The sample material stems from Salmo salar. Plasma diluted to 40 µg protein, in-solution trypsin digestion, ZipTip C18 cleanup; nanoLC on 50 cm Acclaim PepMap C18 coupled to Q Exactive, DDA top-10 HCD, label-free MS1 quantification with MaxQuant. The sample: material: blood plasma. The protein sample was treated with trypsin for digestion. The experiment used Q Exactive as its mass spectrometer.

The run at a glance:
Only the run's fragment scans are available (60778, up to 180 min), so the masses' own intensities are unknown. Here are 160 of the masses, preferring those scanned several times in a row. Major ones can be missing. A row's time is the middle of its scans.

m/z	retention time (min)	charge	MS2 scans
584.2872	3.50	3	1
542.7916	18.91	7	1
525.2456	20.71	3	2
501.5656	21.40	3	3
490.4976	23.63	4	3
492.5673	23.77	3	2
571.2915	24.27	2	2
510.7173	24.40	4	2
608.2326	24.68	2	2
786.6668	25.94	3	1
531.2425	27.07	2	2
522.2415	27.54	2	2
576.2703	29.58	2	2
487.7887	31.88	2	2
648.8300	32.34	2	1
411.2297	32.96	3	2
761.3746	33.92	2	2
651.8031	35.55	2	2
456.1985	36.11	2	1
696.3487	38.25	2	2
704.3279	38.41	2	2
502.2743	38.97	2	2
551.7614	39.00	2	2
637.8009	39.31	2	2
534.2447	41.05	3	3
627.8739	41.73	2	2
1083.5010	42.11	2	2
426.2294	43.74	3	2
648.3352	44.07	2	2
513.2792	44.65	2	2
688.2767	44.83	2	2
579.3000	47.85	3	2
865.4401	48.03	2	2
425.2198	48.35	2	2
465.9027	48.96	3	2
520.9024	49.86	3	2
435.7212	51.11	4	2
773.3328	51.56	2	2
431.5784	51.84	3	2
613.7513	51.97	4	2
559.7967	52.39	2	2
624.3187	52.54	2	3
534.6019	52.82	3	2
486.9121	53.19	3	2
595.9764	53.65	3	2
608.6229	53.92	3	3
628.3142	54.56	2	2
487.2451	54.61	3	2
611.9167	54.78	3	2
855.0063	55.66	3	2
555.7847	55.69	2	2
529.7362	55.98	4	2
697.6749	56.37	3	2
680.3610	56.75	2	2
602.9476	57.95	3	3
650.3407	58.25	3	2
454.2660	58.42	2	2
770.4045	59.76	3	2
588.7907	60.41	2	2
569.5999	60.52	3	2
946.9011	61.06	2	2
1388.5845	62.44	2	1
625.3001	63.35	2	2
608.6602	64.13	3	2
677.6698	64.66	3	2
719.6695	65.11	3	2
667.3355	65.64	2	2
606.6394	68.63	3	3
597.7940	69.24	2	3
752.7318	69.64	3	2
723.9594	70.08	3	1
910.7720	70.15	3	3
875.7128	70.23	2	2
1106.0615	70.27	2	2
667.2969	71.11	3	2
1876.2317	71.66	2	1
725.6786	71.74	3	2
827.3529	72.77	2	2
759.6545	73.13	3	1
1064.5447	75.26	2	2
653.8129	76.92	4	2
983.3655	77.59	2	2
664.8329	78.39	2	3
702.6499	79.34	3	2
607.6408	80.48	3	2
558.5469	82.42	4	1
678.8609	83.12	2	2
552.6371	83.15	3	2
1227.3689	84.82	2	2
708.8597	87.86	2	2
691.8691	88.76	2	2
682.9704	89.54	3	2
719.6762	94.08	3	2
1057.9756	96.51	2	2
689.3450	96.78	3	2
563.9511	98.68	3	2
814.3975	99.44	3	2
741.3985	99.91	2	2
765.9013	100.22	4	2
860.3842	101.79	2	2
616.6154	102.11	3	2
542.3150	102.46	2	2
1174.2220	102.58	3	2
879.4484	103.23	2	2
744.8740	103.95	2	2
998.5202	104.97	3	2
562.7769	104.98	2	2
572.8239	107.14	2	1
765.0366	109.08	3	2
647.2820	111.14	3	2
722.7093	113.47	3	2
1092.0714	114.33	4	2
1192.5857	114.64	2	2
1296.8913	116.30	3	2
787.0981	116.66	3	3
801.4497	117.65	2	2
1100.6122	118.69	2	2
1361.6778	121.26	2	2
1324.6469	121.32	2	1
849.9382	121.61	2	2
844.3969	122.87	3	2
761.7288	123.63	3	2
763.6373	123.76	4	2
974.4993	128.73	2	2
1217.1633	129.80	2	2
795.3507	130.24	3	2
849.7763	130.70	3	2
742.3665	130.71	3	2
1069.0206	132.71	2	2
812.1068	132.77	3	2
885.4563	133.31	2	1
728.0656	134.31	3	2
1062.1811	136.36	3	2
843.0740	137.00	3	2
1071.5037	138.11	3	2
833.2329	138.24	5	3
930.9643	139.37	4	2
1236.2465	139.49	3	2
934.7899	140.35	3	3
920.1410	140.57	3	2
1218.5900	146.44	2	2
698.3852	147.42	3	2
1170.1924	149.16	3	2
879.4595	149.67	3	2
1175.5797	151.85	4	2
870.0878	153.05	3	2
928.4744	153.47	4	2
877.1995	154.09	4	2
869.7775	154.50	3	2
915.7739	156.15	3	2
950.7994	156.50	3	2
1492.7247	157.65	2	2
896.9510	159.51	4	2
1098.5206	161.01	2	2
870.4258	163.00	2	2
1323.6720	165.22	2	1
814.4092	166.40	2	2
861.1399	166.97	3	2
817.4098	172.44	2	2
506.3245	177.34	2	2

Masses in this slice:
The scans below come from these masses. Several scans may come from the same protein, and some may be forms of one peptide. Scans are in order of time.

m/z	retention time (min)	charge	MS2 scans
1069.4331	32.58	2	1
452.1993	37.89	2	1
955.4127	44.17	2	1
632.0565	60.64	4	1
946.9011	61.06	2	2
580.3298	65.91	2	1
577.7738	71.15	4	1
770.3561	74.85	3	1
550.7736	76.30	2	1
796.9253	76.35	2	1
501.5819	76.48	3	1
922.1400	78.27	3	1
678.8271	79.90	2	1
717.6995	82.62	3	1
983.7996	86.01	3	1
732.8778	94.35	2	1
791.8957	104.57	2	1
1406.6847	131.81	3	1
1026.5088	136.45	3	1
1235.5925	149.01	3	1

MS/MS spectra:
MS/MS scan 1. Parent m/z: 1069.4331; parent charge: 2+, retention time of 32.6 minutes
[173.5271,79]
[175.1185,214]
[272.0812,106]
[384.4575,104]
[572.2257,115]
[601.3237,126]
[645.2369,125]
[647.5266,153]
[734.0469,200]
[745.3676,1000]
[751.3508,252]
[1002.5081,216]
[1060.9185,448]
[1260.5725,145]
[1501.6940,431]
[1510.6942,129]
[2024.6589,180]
Marked peaks: y1 at 175.1185, y6 at 745.3676, y8 at 1002.5081, y10 at 1260.5725, y13 at 1501.6940, y13²⁺ at 751.3508, precursor-NH3²⁺ at 1060.9185
Possible peptides:
- C(+57.02)GGSC(+57.02)DGPSEEKEPC(+57.02)VVDR, 90%

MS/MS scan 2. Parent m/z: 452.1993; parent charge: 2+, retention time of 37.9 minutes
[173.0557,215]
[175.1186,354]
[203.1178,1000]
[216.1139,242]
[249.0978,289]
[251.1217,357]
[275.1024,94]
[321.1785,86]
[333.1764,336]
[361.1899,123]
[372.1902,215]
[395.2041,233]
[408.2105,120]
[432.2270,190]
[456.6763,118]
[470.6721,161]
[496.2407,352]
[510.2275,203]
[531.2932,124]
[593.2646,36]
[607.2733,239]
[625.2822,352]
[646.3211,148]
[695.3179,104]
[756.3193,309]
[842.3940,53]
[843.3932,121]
Marked peaks: y3 at 333.1764, y4 at 496.2407, y5 at 625.2822, y6 at 756.3193, y5-H2O at 607.2733, a2 at 251.1217
Possible peptides:
- FMEYGEK, 90%

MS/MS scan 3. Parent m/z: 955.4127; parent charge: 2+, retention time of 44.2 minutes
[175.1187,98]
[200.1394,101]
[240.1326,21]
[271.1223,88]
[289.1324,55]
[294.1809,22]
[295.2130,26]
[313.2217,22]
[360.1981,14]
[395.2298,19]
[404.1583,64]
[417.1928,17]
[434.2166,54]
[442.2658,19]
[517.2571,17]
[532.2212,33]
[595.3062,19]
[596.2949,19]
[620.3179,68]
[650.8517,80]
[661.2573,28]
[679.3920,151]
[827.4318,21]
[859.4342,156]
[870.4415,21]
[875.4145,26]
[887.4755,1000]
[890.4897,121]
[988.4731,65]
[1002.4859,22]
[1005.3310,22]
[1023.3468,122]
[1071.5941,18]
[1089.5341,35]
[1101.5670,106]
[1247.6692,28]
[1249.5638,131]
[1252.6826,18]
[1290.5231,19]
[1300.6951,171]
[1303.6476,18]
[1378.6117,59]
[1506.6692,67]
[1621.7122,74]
Marked peaks: y1 at 175.1187, y3 at 434.2166, y5 at 620.3179, y8 at 887.4755, y10 at 1089.5341, y11 at 1249.5638, y12 at 1378.6117, y14 at 1506.6692, y15 at 1621.7122, b2 at 289.1324, b3 at 404.1583, b5 at 532.2212, b6 at 661.2573, b9 at 1023.3468, b12 at 1290.5231, y3-NH3 at 417.1928, y8-NH3 at 870.4415, b2-H2O at 271.1223, b9-H2O at 1005.3310
Possible peptides:
- C(+57.02)KDGAEC(+57.02)SDPGLSVC(+57.02)VR, 99%

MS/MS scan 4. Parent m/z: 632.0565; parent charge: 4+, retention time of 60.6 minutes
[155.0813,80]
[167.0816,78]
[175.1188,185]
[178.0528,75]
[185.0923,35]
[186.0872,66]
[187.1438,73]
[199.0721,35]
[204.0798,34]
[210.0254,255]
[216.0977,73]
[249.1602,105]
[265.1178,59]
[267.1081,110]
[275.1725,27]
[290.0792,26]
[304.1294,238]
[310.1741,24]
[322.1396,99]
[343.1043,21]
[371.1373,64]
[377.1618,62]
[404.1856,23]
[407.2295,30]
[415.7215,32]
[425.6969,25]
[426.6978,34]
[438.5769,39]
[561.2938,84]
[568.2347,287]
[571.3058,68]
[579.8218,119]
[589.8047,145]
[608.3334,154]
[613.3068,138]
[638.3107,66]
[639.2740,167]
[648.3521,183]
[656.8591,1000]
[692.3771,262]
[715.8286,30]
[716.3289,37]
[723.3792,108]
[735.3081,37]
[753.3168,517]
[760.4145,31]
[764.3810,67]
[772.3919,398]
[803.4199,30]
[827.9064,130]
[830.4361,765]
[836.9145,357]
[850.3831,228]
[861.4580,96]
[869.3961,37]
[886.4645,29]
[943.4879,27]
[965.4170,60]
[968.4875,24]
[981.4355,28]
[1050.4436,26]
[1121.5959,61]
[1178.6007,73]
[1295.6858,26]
Marked peaks: y1 at 175.1188, y9²⁺ at 579.8218, y10²⁺ at 608.3334, y11²⁺ at 656.8591, y12²⁺ at 692.3771, y13²⁺ at 772.3919, y14²⁺ at 836.9145, b2 at 267.1081, b5 at 568.2347, b6 at 639.2740, b7 at 753.3168, b7²⁺ at 377.1618, b8²⁺ at 426.6978, b9 at 981.4355, y6-NH3 at 803.4199, y9-NH3²⁺ at 571.3058, y11-NH3 at 1295.6858, y11-NH3²⁺ at 648.3521, y14-H2O²⁺ at 827.9064, b7-H2O at 735.3081, b18-H2O²⁺ at 965.4170, PG internal at 155.0813, AN internal at 186.0872, EC(+57.02) internal at 290.0792
Possible peptides:
- HETAEANVEC(+57.02)APGPLQNEVFRR with an M+1 precursor, 99%

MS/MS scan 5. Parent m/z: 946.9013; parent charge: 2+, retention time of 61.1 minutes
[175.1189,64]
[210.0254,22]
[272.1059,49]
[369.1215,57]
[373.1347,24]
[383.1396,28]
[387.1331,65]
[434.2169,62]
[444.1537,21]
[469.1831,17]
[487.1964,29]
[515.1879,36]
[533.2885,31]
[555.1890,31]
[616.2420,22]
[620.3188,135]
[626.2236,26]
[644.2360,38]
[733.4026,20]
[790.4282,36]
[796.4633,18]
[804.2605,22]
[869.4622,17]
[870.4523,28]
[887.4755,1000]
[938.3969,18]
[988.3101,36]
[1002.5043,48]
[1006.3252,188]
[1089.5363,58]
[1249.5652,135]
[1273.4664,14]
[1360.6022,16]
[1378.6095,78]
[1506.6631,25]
Against scan 3, this peptide measures about 17.02 Da lighter. The peaks in common include scan 3's y1, y3, y5, y8, y10, y11, y12 and y14. Shifted by that mass: scan 3's b2 to 272.1059, b3 to 387.1331, b5 to 515.1879, b6 to 644.2360, b9 to 1006.3252.
Marked peaks: y1 at 175.1189, y3 at 434.2169, y4 at 533.2885, y5 at 620.3188, y6 at 733.4026, y7 at 790.4282, y8 at 887.4755, y9 at 1002.5043, y10 at 1089.5363, y11 at 1249.5652, y12 at 1378.6095, y14 at 1506.6631, b2 at 272.1059, b3 at 387.1331, b4 at 444.1537, b5 at 515.1879, b6 at 644.2360, b7 at 804.2605, b9 at 1006.3252, y8-H2O at 869.4622, y8-NH3 at 870.4523, y12-H2O at 1360.6022, b3-H2O at 369.1215, b6-H2O at 626.2236, b9-H2O at 988.3101, a5 at 487.1964, a6 at 616.2420, DGAE internal at 373.1347
Possible peptides:
- C(+39.99)KDGAEC(+57.02)SDPGLSVC(+57.02)VR, 75%

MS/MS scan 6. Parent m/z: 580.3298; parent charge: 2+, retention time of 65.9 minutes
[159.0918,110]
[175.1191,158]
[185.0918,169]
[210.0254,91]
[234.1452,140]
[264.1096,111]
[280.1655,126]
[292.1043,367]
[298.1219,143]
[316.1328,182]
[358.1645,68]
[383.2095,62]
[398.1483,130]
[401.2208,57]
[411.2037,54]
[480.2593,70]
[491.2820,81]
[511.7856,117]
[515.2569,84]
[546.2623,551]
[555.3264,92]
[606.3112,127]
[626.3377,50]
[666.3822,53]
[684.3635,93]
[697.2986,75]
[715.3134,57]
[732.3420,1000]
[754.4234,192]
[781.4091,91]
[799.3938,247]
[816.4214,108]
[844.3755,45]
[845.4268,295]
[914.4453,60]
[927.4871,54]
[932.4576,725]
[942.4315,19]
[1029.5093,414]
Marked peaks: none
Possible peptides: no confident match
A peptide near this m/z would explain some peaks: MPSIWGQGER (2+, m/z 580.78): y1 at 175.1191, b3 at 316.1328, y5 at 546.2623, y6 at 732.3420, y7 at 845.4268, y8 at 932.4576, y9 at 1029.5093

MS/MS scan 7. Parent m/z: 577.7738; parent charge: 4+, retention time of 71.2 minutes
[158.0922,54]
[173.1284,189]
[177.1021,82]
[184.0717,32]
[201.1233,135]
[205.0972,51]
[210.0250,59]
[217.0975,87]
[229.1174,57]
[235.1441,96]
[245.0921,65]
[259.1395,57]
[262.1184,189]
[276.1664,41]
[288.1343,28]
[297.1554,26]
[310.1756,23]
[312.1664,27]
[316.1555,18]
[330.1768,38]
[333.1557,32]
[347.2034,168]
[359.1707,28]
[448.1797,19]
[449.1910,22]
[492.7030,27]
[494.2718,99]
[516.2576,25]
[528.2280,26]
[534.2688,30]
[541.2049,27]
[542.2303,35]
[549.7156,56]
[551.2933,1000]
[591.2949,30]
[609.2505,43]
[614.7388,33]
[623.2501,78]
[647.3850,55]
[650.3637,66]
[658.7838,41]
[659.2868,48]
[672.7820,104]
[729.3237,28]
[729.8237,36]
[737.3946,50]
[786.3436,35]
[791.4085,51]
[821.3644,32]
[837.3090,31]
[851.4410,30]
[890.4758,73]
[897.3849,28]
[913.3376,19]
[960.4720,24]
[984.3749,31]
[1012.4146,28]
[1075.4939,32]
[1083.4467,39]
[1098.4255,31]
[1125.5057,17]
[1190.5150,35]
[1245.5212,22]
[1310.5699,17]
Marked peaks: y2 at 276.1664, y3 at 347.2034, y4 at 494.2718, y5 at 551.2933, y6 at 650.3637, y7 at 737.3946, y8 at 851.4410, b2 at 262.1184, b3 at 333.1557, b4 at 448.1797, b10 at 1098.4255, b10²⁺ at 549.7156, b11²⁺ at 623.2501, b12²⁺ at 672.7820, b13²⁺ at 729.3237, b14²⁺ at 786.3436, y1-NH3 at 158.0922, y2-NH3 at 259.1395, y3-NH3 at 330.1768, y5-NH3 at 534.2688, b2-NH3 at 245.0921, b10-NH3²⁺ at 541.2049, b11-NH3²⁺ at 614.7388, GF-CO internal at 177.1021, GF internal at 205.0972, SSHH internal at 449.1910, b13²⁺ isotope at 729.8237
Possible peptides:
- FNADSDSSHHFVLNSVGFATR, 99%

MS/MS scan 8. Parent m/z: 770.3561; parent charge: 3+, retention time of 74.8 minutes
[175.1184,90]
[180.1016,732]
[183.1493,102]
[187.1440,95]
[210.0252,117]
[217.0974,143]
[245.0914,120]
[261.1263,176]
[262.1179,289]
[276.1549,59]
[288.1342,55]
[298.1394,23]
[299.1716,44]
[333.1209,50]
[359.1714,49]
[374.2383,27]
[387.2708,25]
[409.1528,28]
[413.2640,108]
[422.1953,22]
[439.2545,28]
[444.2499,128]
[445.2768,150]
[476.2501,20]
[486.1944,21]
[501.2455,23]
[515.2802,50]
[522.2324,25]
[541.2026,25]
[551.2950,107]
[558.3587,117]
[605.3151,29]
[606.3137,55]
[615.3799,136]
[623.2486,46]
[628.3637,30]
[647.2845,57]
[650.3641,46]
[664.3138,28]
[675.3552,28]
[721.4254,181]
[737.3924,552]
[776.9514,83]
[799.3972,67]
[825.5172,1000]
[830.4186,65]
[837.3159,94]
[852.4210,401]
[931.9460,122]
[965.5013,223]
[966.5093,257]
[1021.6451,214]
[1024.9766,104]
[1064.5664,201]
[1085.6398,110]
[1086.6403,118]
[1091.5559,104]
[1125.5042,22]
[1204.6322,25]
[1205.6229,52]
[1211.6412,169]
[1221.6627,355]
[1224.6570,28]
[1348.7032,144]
Compared with scan 7, the neutral mass is about 0.98 Da heavier. Recurring here: scan 7's b2, b11²⁺, y5, y6 and y7. Moved by the same mass: that scan's y8 to 852.4210.
Marked peaks: y1 at 175.1184, y5 at 551.2950, y5²⁺ at 276.1549, y6 at 650.3641, y7 at 737.3924, y8 at 852.4210, y9 at 965.5013, y10 at 1064.5664, y11 at 1211.6412, y11²⁺ at 606.3137, y12 at 1348.7032, y15²⁺ at 830.4186, b2 at 262.1179, b11²⁺ at 623.2486, b2-NH3 at 245.0914, b10-NH3²⁺ at 541.2026, HHF internal at 422.1953, y9 isotope at 966.5093
Possible peptides:
- FNADSDSSHHFVLN(+0.98)SVGFATR, 99%

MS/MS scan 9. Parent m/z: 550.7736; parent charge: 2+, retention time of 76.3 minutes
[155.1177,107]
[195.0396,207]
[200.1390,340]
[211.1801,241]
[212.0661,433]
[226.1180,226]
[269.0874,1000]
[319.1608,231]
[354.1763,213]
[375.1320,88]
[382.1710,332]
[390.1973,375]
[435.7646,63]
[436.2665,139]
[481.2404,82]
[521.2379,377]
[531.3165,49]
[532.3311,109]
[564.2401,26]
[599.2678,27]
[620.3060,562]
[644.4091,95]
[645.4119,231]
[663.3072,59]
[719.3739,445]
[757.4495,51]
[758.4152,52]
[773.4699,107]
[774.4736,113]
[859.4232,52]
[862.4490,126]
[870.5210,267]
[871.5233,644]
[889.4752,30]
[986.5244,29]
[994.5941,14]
Marked peaks: y3 at 319.1608, y4 at 390.1973, y5 at 521.2379, y6 at 620.3060, y7 at 719.3739, y9 at 889.4752, b2 at 212.0661, b3 at 269.0874, b4 at 382.1710, b5 at 481.2404, b2-NH3 at 195.0396, a4 at 354.1763, MAGD internal at 375.1320
Possible peptides:
- N(-17.03)NGLVVMAGDK, 35%
- NN(-17.03)GLVVMAGDK, 35%

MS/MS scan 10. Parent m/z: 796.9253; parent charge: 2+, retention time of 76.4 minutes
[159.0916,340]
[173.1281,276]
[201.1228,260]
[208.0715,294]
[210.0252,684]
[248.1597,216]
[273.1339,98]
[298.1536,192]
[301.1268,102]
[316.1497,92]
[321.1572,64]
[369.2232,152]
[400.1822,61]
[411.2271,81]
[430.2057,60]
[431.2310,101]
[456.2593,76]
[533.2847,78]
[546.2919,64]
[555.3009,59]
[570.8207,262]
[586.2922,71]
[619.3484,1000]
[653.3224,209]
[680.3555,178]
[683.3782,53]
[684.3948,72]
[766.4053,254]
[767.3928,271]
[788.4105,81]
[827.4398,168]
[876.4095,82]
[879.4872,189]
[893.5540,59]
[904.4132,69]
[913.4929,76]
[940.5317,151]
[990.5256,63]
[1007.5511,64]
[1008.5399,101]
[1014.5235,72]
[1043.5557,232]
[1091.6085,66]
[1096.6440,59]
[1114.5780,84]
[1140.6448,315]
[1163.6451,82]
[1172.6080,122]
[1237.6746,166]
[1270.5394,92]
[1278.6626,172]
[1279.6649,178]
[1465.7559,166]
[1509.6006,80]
Marked peaks: y2 at 248.1597, y3 at 411.2271, y5 at 653.3224, y6 at 766.4053, y7 at 879.4872, y8 at 1007.5511, y10 at 1163.6451, y11 at 1278.6626, b3 at 430.2057, b5 at 586.2922, b7 at 827.4398, b8 at 940.5317, y8-NH3 at 990.5256, b2-NH3 at 298.1536, precursor-NH3²⁺ at 788.4105, DGVQ internal at 400.1822, W immonium at 159.0916, y11 isotope at 1279.6649
Possible peptides:
- KWDGVQILNQYTK, 99%

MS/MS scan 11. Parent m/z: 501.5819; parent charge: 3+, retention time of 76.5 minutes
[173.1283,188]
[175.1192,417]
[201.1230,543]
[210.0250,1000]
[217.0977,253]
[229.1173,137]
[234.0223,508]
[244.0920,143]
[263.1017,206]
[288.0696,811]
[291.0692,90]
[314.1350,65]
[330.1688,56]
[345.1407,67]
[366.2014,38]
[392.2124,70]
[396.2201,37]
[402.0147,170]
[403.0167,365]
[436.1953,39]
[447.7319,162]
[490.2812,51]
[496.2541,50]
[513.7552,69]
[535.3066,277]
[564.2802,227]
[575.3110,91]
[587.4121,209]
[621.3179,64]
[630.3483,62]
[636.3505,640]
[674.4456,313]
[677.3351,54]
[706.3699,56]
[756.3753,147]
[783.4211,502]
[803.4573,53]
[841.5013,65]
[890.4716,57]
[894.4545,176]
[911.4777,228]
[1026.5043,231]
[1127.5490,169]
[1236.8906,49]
Marked peaks: y1 at 175.1192, y4 at 535.3066, y5 at 636.3505, y6 at 783.4211, y6²⁺ at 392.2124, y7 at 911.4777, y8 at 1026.5043, y8²⁺ at 513.7552, y9 at 1127.5490, y9²⁺ at 564.2802, b2 at 263.1017, y7-NH3 at 894.4545, y7-NH3²⁺ at 447.7319, DIT internal at 330.1688, TDQ internal at 345.1407
Possible peptides:
- FDITDQFTMTKR, 99%

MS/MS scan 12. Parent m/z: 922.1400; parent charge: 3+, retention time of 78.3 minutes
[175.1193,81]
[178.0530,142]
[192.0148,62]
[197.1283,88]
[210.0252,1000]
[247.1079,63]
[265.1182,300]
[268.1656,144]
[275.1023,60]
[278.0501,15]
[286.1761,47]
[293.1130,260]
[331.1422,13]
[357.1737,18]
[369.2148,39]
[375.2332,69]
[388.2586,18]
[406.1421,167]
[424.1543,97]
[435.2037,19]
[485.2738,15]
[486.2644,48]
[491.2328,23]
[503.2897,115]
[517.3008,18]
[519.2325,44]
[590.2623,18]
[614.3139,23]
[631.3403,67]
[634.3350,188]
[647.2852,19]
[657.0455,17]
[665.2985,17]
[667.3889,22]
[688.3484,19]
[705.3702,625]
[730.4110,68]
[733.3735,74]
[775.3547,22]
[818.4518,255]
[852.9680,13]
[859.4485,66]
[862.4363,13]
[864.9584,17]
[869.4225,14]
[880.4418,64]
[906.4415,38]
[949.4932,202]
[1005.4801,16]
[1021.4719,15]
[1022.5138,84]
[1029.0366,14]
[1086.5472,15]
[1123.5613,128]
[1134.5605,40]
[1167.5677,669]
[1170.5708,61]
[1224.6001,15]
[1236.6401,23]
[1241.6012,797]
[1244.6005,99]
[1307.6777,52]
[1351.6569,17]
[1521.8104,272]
Marked peaks: none
Possible peptides: unidentified

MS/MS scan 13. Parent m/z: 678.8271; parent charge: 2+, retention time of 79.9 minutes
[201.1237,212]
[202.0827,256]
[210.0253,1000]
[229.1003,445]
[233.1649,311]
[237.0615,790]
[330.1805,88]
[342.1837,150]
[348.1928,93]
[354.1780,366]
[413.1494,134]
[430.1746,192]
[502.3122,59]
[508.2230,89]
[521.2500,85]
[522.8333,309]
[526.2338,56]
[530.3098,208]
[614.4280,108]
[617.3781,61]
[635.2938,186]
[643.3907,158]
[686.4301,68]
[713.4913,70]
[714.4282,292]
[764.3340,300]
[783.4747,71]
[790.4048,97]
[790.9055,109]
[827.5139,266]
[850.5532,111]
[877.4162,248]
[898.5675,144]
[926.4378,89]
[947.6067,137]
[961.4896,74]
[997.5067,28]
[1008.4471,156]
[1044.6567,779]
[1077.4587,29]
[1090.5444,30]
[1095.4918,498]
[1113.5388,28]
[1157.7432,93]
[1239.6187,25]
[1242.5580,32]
Marked peaks: y4 at 521.2500, y5 at 635.2938, y6 at 764.3340, y7 at 877.4162, y8 at 1008.4471, y9 at 1095.4918, y10 at 1242.5580, b3 at 348.1928, b3-H2O at 330.1805, a2 at 233.1649
Possible peptides:
- LFSMLENSQMR with an M+1 precursor, 99%

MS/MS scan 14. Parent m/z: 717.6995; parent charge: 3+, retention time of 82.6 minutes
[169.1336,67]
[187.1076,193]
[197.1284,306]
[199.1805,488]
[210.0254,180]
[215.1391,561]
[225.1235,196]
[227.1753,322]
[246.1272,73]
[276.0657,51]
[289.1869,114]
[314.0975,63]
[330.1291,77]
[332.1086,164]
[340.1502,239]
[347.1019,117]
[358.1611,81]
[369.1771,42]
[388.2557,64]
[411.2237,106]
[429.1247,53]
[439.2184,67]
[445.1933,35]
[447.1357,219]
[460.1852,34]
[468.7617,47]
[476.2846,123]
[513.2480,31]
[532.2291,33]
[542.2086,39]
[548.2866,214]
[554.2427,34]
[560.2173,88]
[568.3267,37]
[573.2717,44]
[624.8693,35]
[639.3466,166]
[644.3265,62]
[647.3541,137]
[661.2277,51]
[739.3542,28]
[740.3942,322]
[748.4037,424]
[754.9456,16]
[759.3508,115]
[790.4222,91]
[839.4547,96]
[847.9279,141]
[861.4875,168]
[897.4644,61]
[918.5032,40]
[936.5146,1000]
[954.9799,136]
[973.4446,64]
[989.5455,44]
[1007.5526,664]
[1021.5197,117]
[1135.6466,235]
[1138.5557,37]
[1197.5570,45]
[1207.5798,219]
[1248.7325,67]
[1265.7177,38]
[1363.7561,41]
Marked peaks: y4 at 476.2846, y5 at 639.3466, y6 at 740.3942, y7 at 839.4547, y8 at 936.5146, y8²⁺ at 468.7617, y9 at 1007.5526, y10 at 1135.6466, y10²⁺ at 568.3267, y11 at 1248.7325, y11²⁺ at 624.8693, y12 at 1363.7561, y14²⁺ at 790.4222, y15²⁺ at 847.9279, y16²⁺ at 897.4644, y17²⁺ at 954.9799, b3 at 358.1611, y8-H2O at 918.5032, y9-H2O at 989.5455, b2-H2O at 225.1235, b3-H2O at 340.1502, b4-H2O at 439.2184, b5-H2O at 554.2427, b11-H2O at 1197.5570, a2 at 215.1391, PV-CO internal at 169.1336, PV internal at 197.1284, DSE-H2O internal at 314.0975, DVD internal at 330.1291, DSE internal at 332.1086, SEDL internal at 445.1933, DSED internal at 447.1357
Possible peptides:
- EIDVDSEDLKAPVTYSITR, 99%

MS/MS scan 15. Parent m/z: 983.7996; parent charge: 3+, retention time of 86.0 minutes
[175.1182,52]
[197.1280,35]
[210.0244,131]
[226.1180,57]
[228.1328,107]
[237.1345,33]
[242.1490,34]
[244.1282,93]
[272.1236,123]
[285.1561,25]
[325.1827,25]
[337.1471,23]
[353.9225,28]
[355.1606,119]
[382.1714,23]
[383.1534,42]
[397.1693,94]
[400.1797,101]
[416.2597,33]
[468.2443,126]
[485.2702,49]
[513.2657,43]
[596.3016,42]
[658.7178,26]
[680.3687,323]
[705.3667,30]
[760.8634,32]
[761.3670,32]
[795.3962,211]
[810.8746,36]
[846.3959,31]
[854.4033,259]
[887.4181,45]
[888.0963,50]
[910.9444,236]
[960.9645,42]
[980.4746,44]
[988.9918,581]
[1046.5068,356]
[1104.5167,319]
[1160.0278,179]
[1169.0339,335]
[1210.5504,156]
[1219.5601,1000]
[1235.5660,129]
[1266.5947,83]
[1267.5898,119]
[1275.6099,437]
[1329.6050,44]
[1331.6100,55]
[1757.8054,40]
Marked peaks: y1 at 175.1182, y3 at 416.2597, y5 at 680.3687, y6 at 795.3962, y10 at 1235.5660, y14²⁺ at 810.8746, y15²⁺ at 854.4033, y16²⁺ at 910.9444, y18²⁺ at 988.9918, y19²⁺ at 1046.5068, y23²⁺ at 1275.6099, b3 at 272.1236, b4 at 400.1797, b5 at 513.2657, b13 at 1329.6050, b25²⁺ at 1331.6100, y18-NH3²⁺ at 980.4746, y21-NH3²⁺ at 1160.0278, y22-NH3²⁺ at 1210.5504, y23-H2O²⁺ at 1266.5947, b4-H2O at 382.1714, b4-NH3 at 383.1534, b6-H2O at 596.3016, a3 at 244.1282, a5 at 485.2702, VQ internal at 228.1328, QL internal at 242.1490, GVQ internal at 285.1561
Possible peptides:
- N(+0.98)GVQLTEDDGVLSTGARPNNDDTYQIR, 95%

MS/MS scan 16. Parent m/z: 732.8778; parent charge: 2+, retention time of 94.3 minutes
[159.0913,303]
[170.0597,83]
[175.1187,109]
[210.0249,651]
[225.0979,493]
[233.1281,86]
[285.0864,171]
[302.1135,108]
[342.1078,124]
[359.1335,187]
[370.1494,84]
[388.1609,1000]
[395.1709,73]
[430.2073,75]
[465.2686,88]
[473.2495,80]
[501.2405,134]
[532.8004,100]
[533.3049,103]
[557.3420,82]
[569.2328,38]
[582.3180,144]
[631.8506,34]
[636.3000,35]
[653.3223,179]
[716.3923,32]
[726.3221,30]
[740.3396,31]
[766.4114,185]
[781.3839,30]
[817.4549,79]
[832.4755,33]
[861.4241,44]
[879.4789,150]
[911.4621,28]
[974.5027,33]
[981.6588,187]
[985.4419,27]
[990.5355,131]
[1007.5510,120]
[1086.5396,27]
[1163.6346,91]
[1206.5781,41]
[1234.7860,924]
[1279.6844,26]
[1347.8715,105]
Relative to scan 10, this peptide measures about 128.10 Da lighter. The peaks in common include scan 10's y5, y6, y7, y8 and y10. Shifted by that mass: that scan's b3 to 302.1135 (b2 here).
Marked peaks: y5 at 653.3223, y6 at 766.4114, y7 at 879.4789, y8 at 1007.5510, y10 at 1163.6346, y10²⁺ at 582.3180, b2 at 302.1135, b3 at 359.1335, y5-NH3 at 636.3000, y8-NH3 at 990.5355, b5-NH3 at 569.2328, W immonium at 159.0913
Possible peptides:
- WDGVQILNQYTK, 99%

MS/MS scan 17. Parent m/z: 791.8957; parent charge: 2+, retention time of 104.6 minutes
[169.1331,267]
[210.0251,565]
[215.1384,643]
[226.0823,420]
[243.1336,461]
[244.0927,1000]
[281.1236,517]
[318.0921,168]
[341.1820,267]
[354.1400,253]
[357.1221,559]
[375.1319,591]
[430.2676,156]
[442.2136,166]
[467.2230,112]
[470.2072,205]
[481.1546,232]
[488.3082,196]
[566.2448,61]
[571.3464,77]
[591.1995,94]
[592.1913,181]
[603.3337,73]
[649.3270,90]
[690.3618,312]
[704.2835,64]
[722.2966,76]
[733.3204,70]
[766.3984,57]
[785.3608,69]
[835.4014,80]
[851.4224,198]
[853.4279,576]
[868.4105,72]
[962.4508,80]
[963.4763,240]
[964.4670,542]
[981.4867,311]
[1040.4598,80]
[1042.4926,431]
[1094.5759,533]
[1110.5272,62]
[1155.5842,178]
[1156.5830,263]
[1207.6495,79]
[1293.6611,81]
Marked peaks: y4 at 488.3082, y5 at 603.3337, y6 at 690.3618, y7 at 853.4279, y8 at 981.4867, y9 at 1094.5759, y10 at 1207.6495, b2 at 244.0927, b3 at 375.1319, y8-H2O at 963.4763, y8-NH3 at 964.4670, b2-H2O at 226.0823, b3-H2O at 357.1221, b4-H2O at 470.2072, SDD internal at 318.0921, YSDD internal at 481.1546
Possible peptides:
- ENMLLQYSDDIIK with an M+1 precursor, 99%

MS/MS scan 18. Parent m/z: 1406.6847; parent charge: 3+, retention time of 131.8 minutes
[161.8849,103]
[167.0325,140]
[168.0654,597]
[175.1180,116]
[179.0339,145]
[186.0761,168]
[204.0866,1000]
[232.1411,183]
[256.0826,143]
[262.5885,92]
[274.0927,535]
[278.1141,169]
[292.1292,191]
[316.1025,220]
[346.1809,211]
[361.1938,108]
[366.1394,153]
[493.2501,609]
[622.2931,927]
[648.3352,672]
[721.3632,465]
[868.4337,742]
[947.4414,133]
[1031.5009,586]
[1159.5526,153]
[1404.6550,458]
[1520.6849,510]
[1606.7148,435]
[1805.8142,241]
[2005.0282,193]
Marked peaks: y1 at 175.1180, y2 at 232.1411, y3 at 346.1809, y4 at 493.2501, y5 at 622.2931, y6 at 721.3632, y7 at 868.4337, y8 at 1031.5009, y9 at 1159.5526, y12 at 1404.6550, y14 at 1606.7148, y16 at 1805.8142, b2 at 278.1141, b5 at 648.3352, b17-NH3 at 2005.0282, YQ internal at 292.1292
Possible peptides:
- YNEKLPYGNQLALYQILEASTAQSDSGTQYFVEFNGR with an M+3 precursor, 80%
- YNEKLPYGN(+0.98)QLALYQILEASTAQSDSGTQYFVEFNGR with an M+2 precursor, 5%

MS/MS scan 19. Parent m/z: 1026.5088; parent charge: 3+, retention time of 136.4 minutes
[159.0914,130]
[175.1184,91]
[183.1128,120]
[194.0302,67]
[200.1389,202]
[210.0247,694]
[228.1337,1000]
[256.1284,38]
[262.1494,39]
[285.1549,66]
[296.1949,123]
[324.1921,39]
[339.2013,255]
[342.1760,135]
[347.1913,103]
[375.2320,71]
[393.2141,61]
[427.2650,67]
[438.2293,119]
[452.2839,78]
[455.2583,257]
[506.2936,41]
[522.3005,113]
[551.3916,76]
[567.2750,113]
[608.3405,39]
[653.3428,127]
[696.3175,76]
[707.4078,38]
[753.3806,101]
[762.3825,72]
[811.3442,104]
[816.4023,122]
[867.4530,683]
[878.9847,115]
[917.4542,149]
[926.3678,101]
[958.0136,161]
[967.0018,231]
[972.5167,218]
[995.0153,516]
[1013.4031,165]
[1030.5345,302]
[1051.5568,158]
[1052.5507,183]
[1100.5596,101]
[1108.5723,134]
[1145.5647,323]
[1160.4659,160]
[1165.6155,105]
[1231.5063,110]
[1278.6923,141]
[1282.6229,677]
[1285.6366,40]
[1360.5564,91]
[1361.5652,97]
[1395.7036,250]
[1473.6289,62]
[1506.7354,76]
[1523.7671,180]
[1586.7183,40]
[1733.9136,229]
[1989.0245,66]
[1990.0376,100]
Marked peaks: y1 at 175.1184, b13²⁺ at 696.3175, b4-NH3 at 339.2013
Possible peptides:
- GGKIEM(+15.99)TSVTC(+57.02)PNPVRPTMC(+57.02)PRGQMVR with an M+2 precursor, 15%
- VNQIGTLSESIKAAQ(+0.98)DSFAAGWGVM(+15.99)VSHR with an M+1 precursor, 5%
- VNQIGTLSESIKAAQDSFAAGWGVM(+15.99)VSHR with an M+2 precursor, 5%

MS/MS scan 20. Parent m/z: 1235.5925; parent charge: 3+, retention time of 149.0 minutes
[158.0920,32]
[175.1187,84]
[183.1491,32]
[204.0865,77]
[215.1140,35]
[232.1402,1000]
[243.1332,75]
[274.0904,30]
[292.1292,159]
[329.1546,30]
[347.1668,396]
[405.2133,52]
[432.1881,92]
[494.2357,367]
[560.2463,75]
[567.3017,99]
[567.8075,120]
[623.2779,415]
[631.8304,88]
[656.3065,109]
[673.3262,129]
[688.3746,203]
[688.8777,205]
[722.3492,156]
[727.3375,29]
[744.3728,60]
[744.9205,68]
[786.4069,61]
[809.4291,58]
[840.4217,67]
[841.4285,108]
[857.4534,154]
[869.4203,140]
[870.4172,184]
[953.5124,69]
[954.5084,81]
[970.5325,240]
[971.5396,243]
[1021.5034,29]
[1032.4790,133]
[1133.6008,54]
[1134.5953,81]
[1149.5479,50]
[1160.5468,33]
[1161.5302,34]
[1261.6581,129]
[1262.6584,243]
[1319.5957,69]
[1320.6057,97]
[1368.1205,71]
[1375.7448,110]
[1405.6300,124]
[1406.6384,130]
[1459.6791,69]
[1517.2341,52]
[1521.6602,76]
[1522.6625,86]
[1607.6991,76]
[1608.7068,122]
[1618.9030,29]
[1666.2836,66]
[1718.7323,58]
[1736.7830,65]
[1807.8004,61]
Marked peaks: y1 at 175.1187, y2 at 232.1402, y24²⁺ at 1368.1205, y30²⁺ at 1666.2836, b6 at 673.3262, b7 at 786.4069, b8 at 857.4534, b9 at 970.5325, b10 at 1133.6008, b11 at 1261.6581, y1-NH3 at 158.0920, y2-NH3 at 215.1140, y3-NH3 at 329.1546, b6-NH3 at 656.3065, b8-NH3 at 840.4217, b9-NH3 at 953.5124, a2 at 183.1491, LYQ internal at 405.2133, PYGN internal at 432.1881, PYGNQ internal at 560.2463, b9-NH3 isotope at 954.5084, b9 isotope at 971.5396
Possible peptides:
- LPYGNQLALYQILEASTAQSDSGTQYFVEFNGR, carrying an aluminium ion in place of three protons (+23.958 Da) at an undetermined site, 40%

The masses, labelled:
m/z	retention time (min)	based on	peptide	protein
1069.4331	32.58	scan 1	C(+57.02)GGSC(+57.02)DGPSEEKEPC(+57.02)VVDR	Properdin-like (A0A1S3MDI6)
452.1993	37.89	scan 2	FMEYGEK	Sasa-ZBA
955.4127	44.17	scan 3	C(+57.02)KDGAEC(+57.02)SDPGLSVC(+57.02)VR	CO7
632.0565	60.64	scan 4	HETAEANVEC(+57.02)APGPLQNEVFRR with an M+1 precursor	Kininogen-1 (A0A1S3T6N2)
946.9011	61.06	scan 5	C(+39.99)KDGAEC(+57.02)SDPGLSVC(+57.02)VR (uncertain)	CO7, if the peptide is right
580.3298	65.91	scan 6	unassigned	-
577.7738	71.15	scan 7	FNADSDSSHHFVLNSVGFATR	Kininogen-1 (A0A1S3T6N2)
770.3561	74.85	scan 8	FNADSDSSHHFVLN(+0.98)SVGFATR	Kininogen-1 (A0A1S3T6N2)
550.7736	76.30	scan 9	N(-17.03)NGLVVMAGDK (only a guess)	CO7, if the peptide is right
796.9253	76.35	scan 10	KWDGVQILNQYTK	Sasa-ZBA
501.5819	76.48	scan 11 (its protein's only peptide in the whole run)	FDITDQFTMTKR	Secreted protein (A0ABM3CPU3) (rests on one peptide)
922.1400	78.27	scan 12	unassigned	-
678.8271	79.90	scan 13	LFSMLENSQMR with an M+1 precursor	Pentraxin-related protein PTX3 (A0A1S3T2H8)
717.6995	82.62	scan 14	EIDVDSEDLKAPVTYSITR	Kininogen-1 (A0A1S3T6N2)
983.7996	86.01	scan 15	N(+0.98)GVQLTEDDGVLSTGARPNNDDTYQIR	Sasa-ZBA
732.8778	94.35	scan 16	WDGVQILNQYTK	Sasa-ZBA
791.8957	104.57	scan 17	ENMLLQYSDDIIK with an M+1 precursor	Pentraxin-related protein PTX3 (A0A1S3T2H8)
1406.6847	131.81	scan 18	YNEKLPYGNQLALYQILEASTAQSDSGTQYFVEFNGR with an M+3 precursor (uncertain)	Kininogen-1 (A0A1S3T6N2)
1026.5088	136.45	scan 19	GGKIEM(+15.99)TSVTC(+57.02)PNPVRPTMC(+57.02)PRGQMVR with an M+2 precursor (only a guess)	-
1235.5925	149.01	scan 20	LPYGNQLALYQILEASTAQSDSGTQYFVEFNGR plus an aluminium ion in place of three protons (+23.958 Da), site not determined (only a guess)	Kininogen-1 (A0A1S3T6N2), if the peptide is right

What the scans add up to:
- Scans 2, 10, 15 and 16: 4 peptides of MHC class I antigen (Sasa-ZBA, D0UGE1). These scans cover residues 172-184, 198-204 and 249-275 of its 346 residues.
- Scans 4, 7, 8, 14 and 18: 4 peptides of Kininogen-1 (LOC106613935, A0A1S3T6N2). These scans cover residues 50-86, 153-192 and 246-267 of its 371 residues. Scan 20 may belong here too.
- Scans 13 and 17: 2 peptides of Pentraxin-related protein PTX3 (LOC106613249, A0A1S3T2H8). These scans cover residues 67-90 of its 457 residues.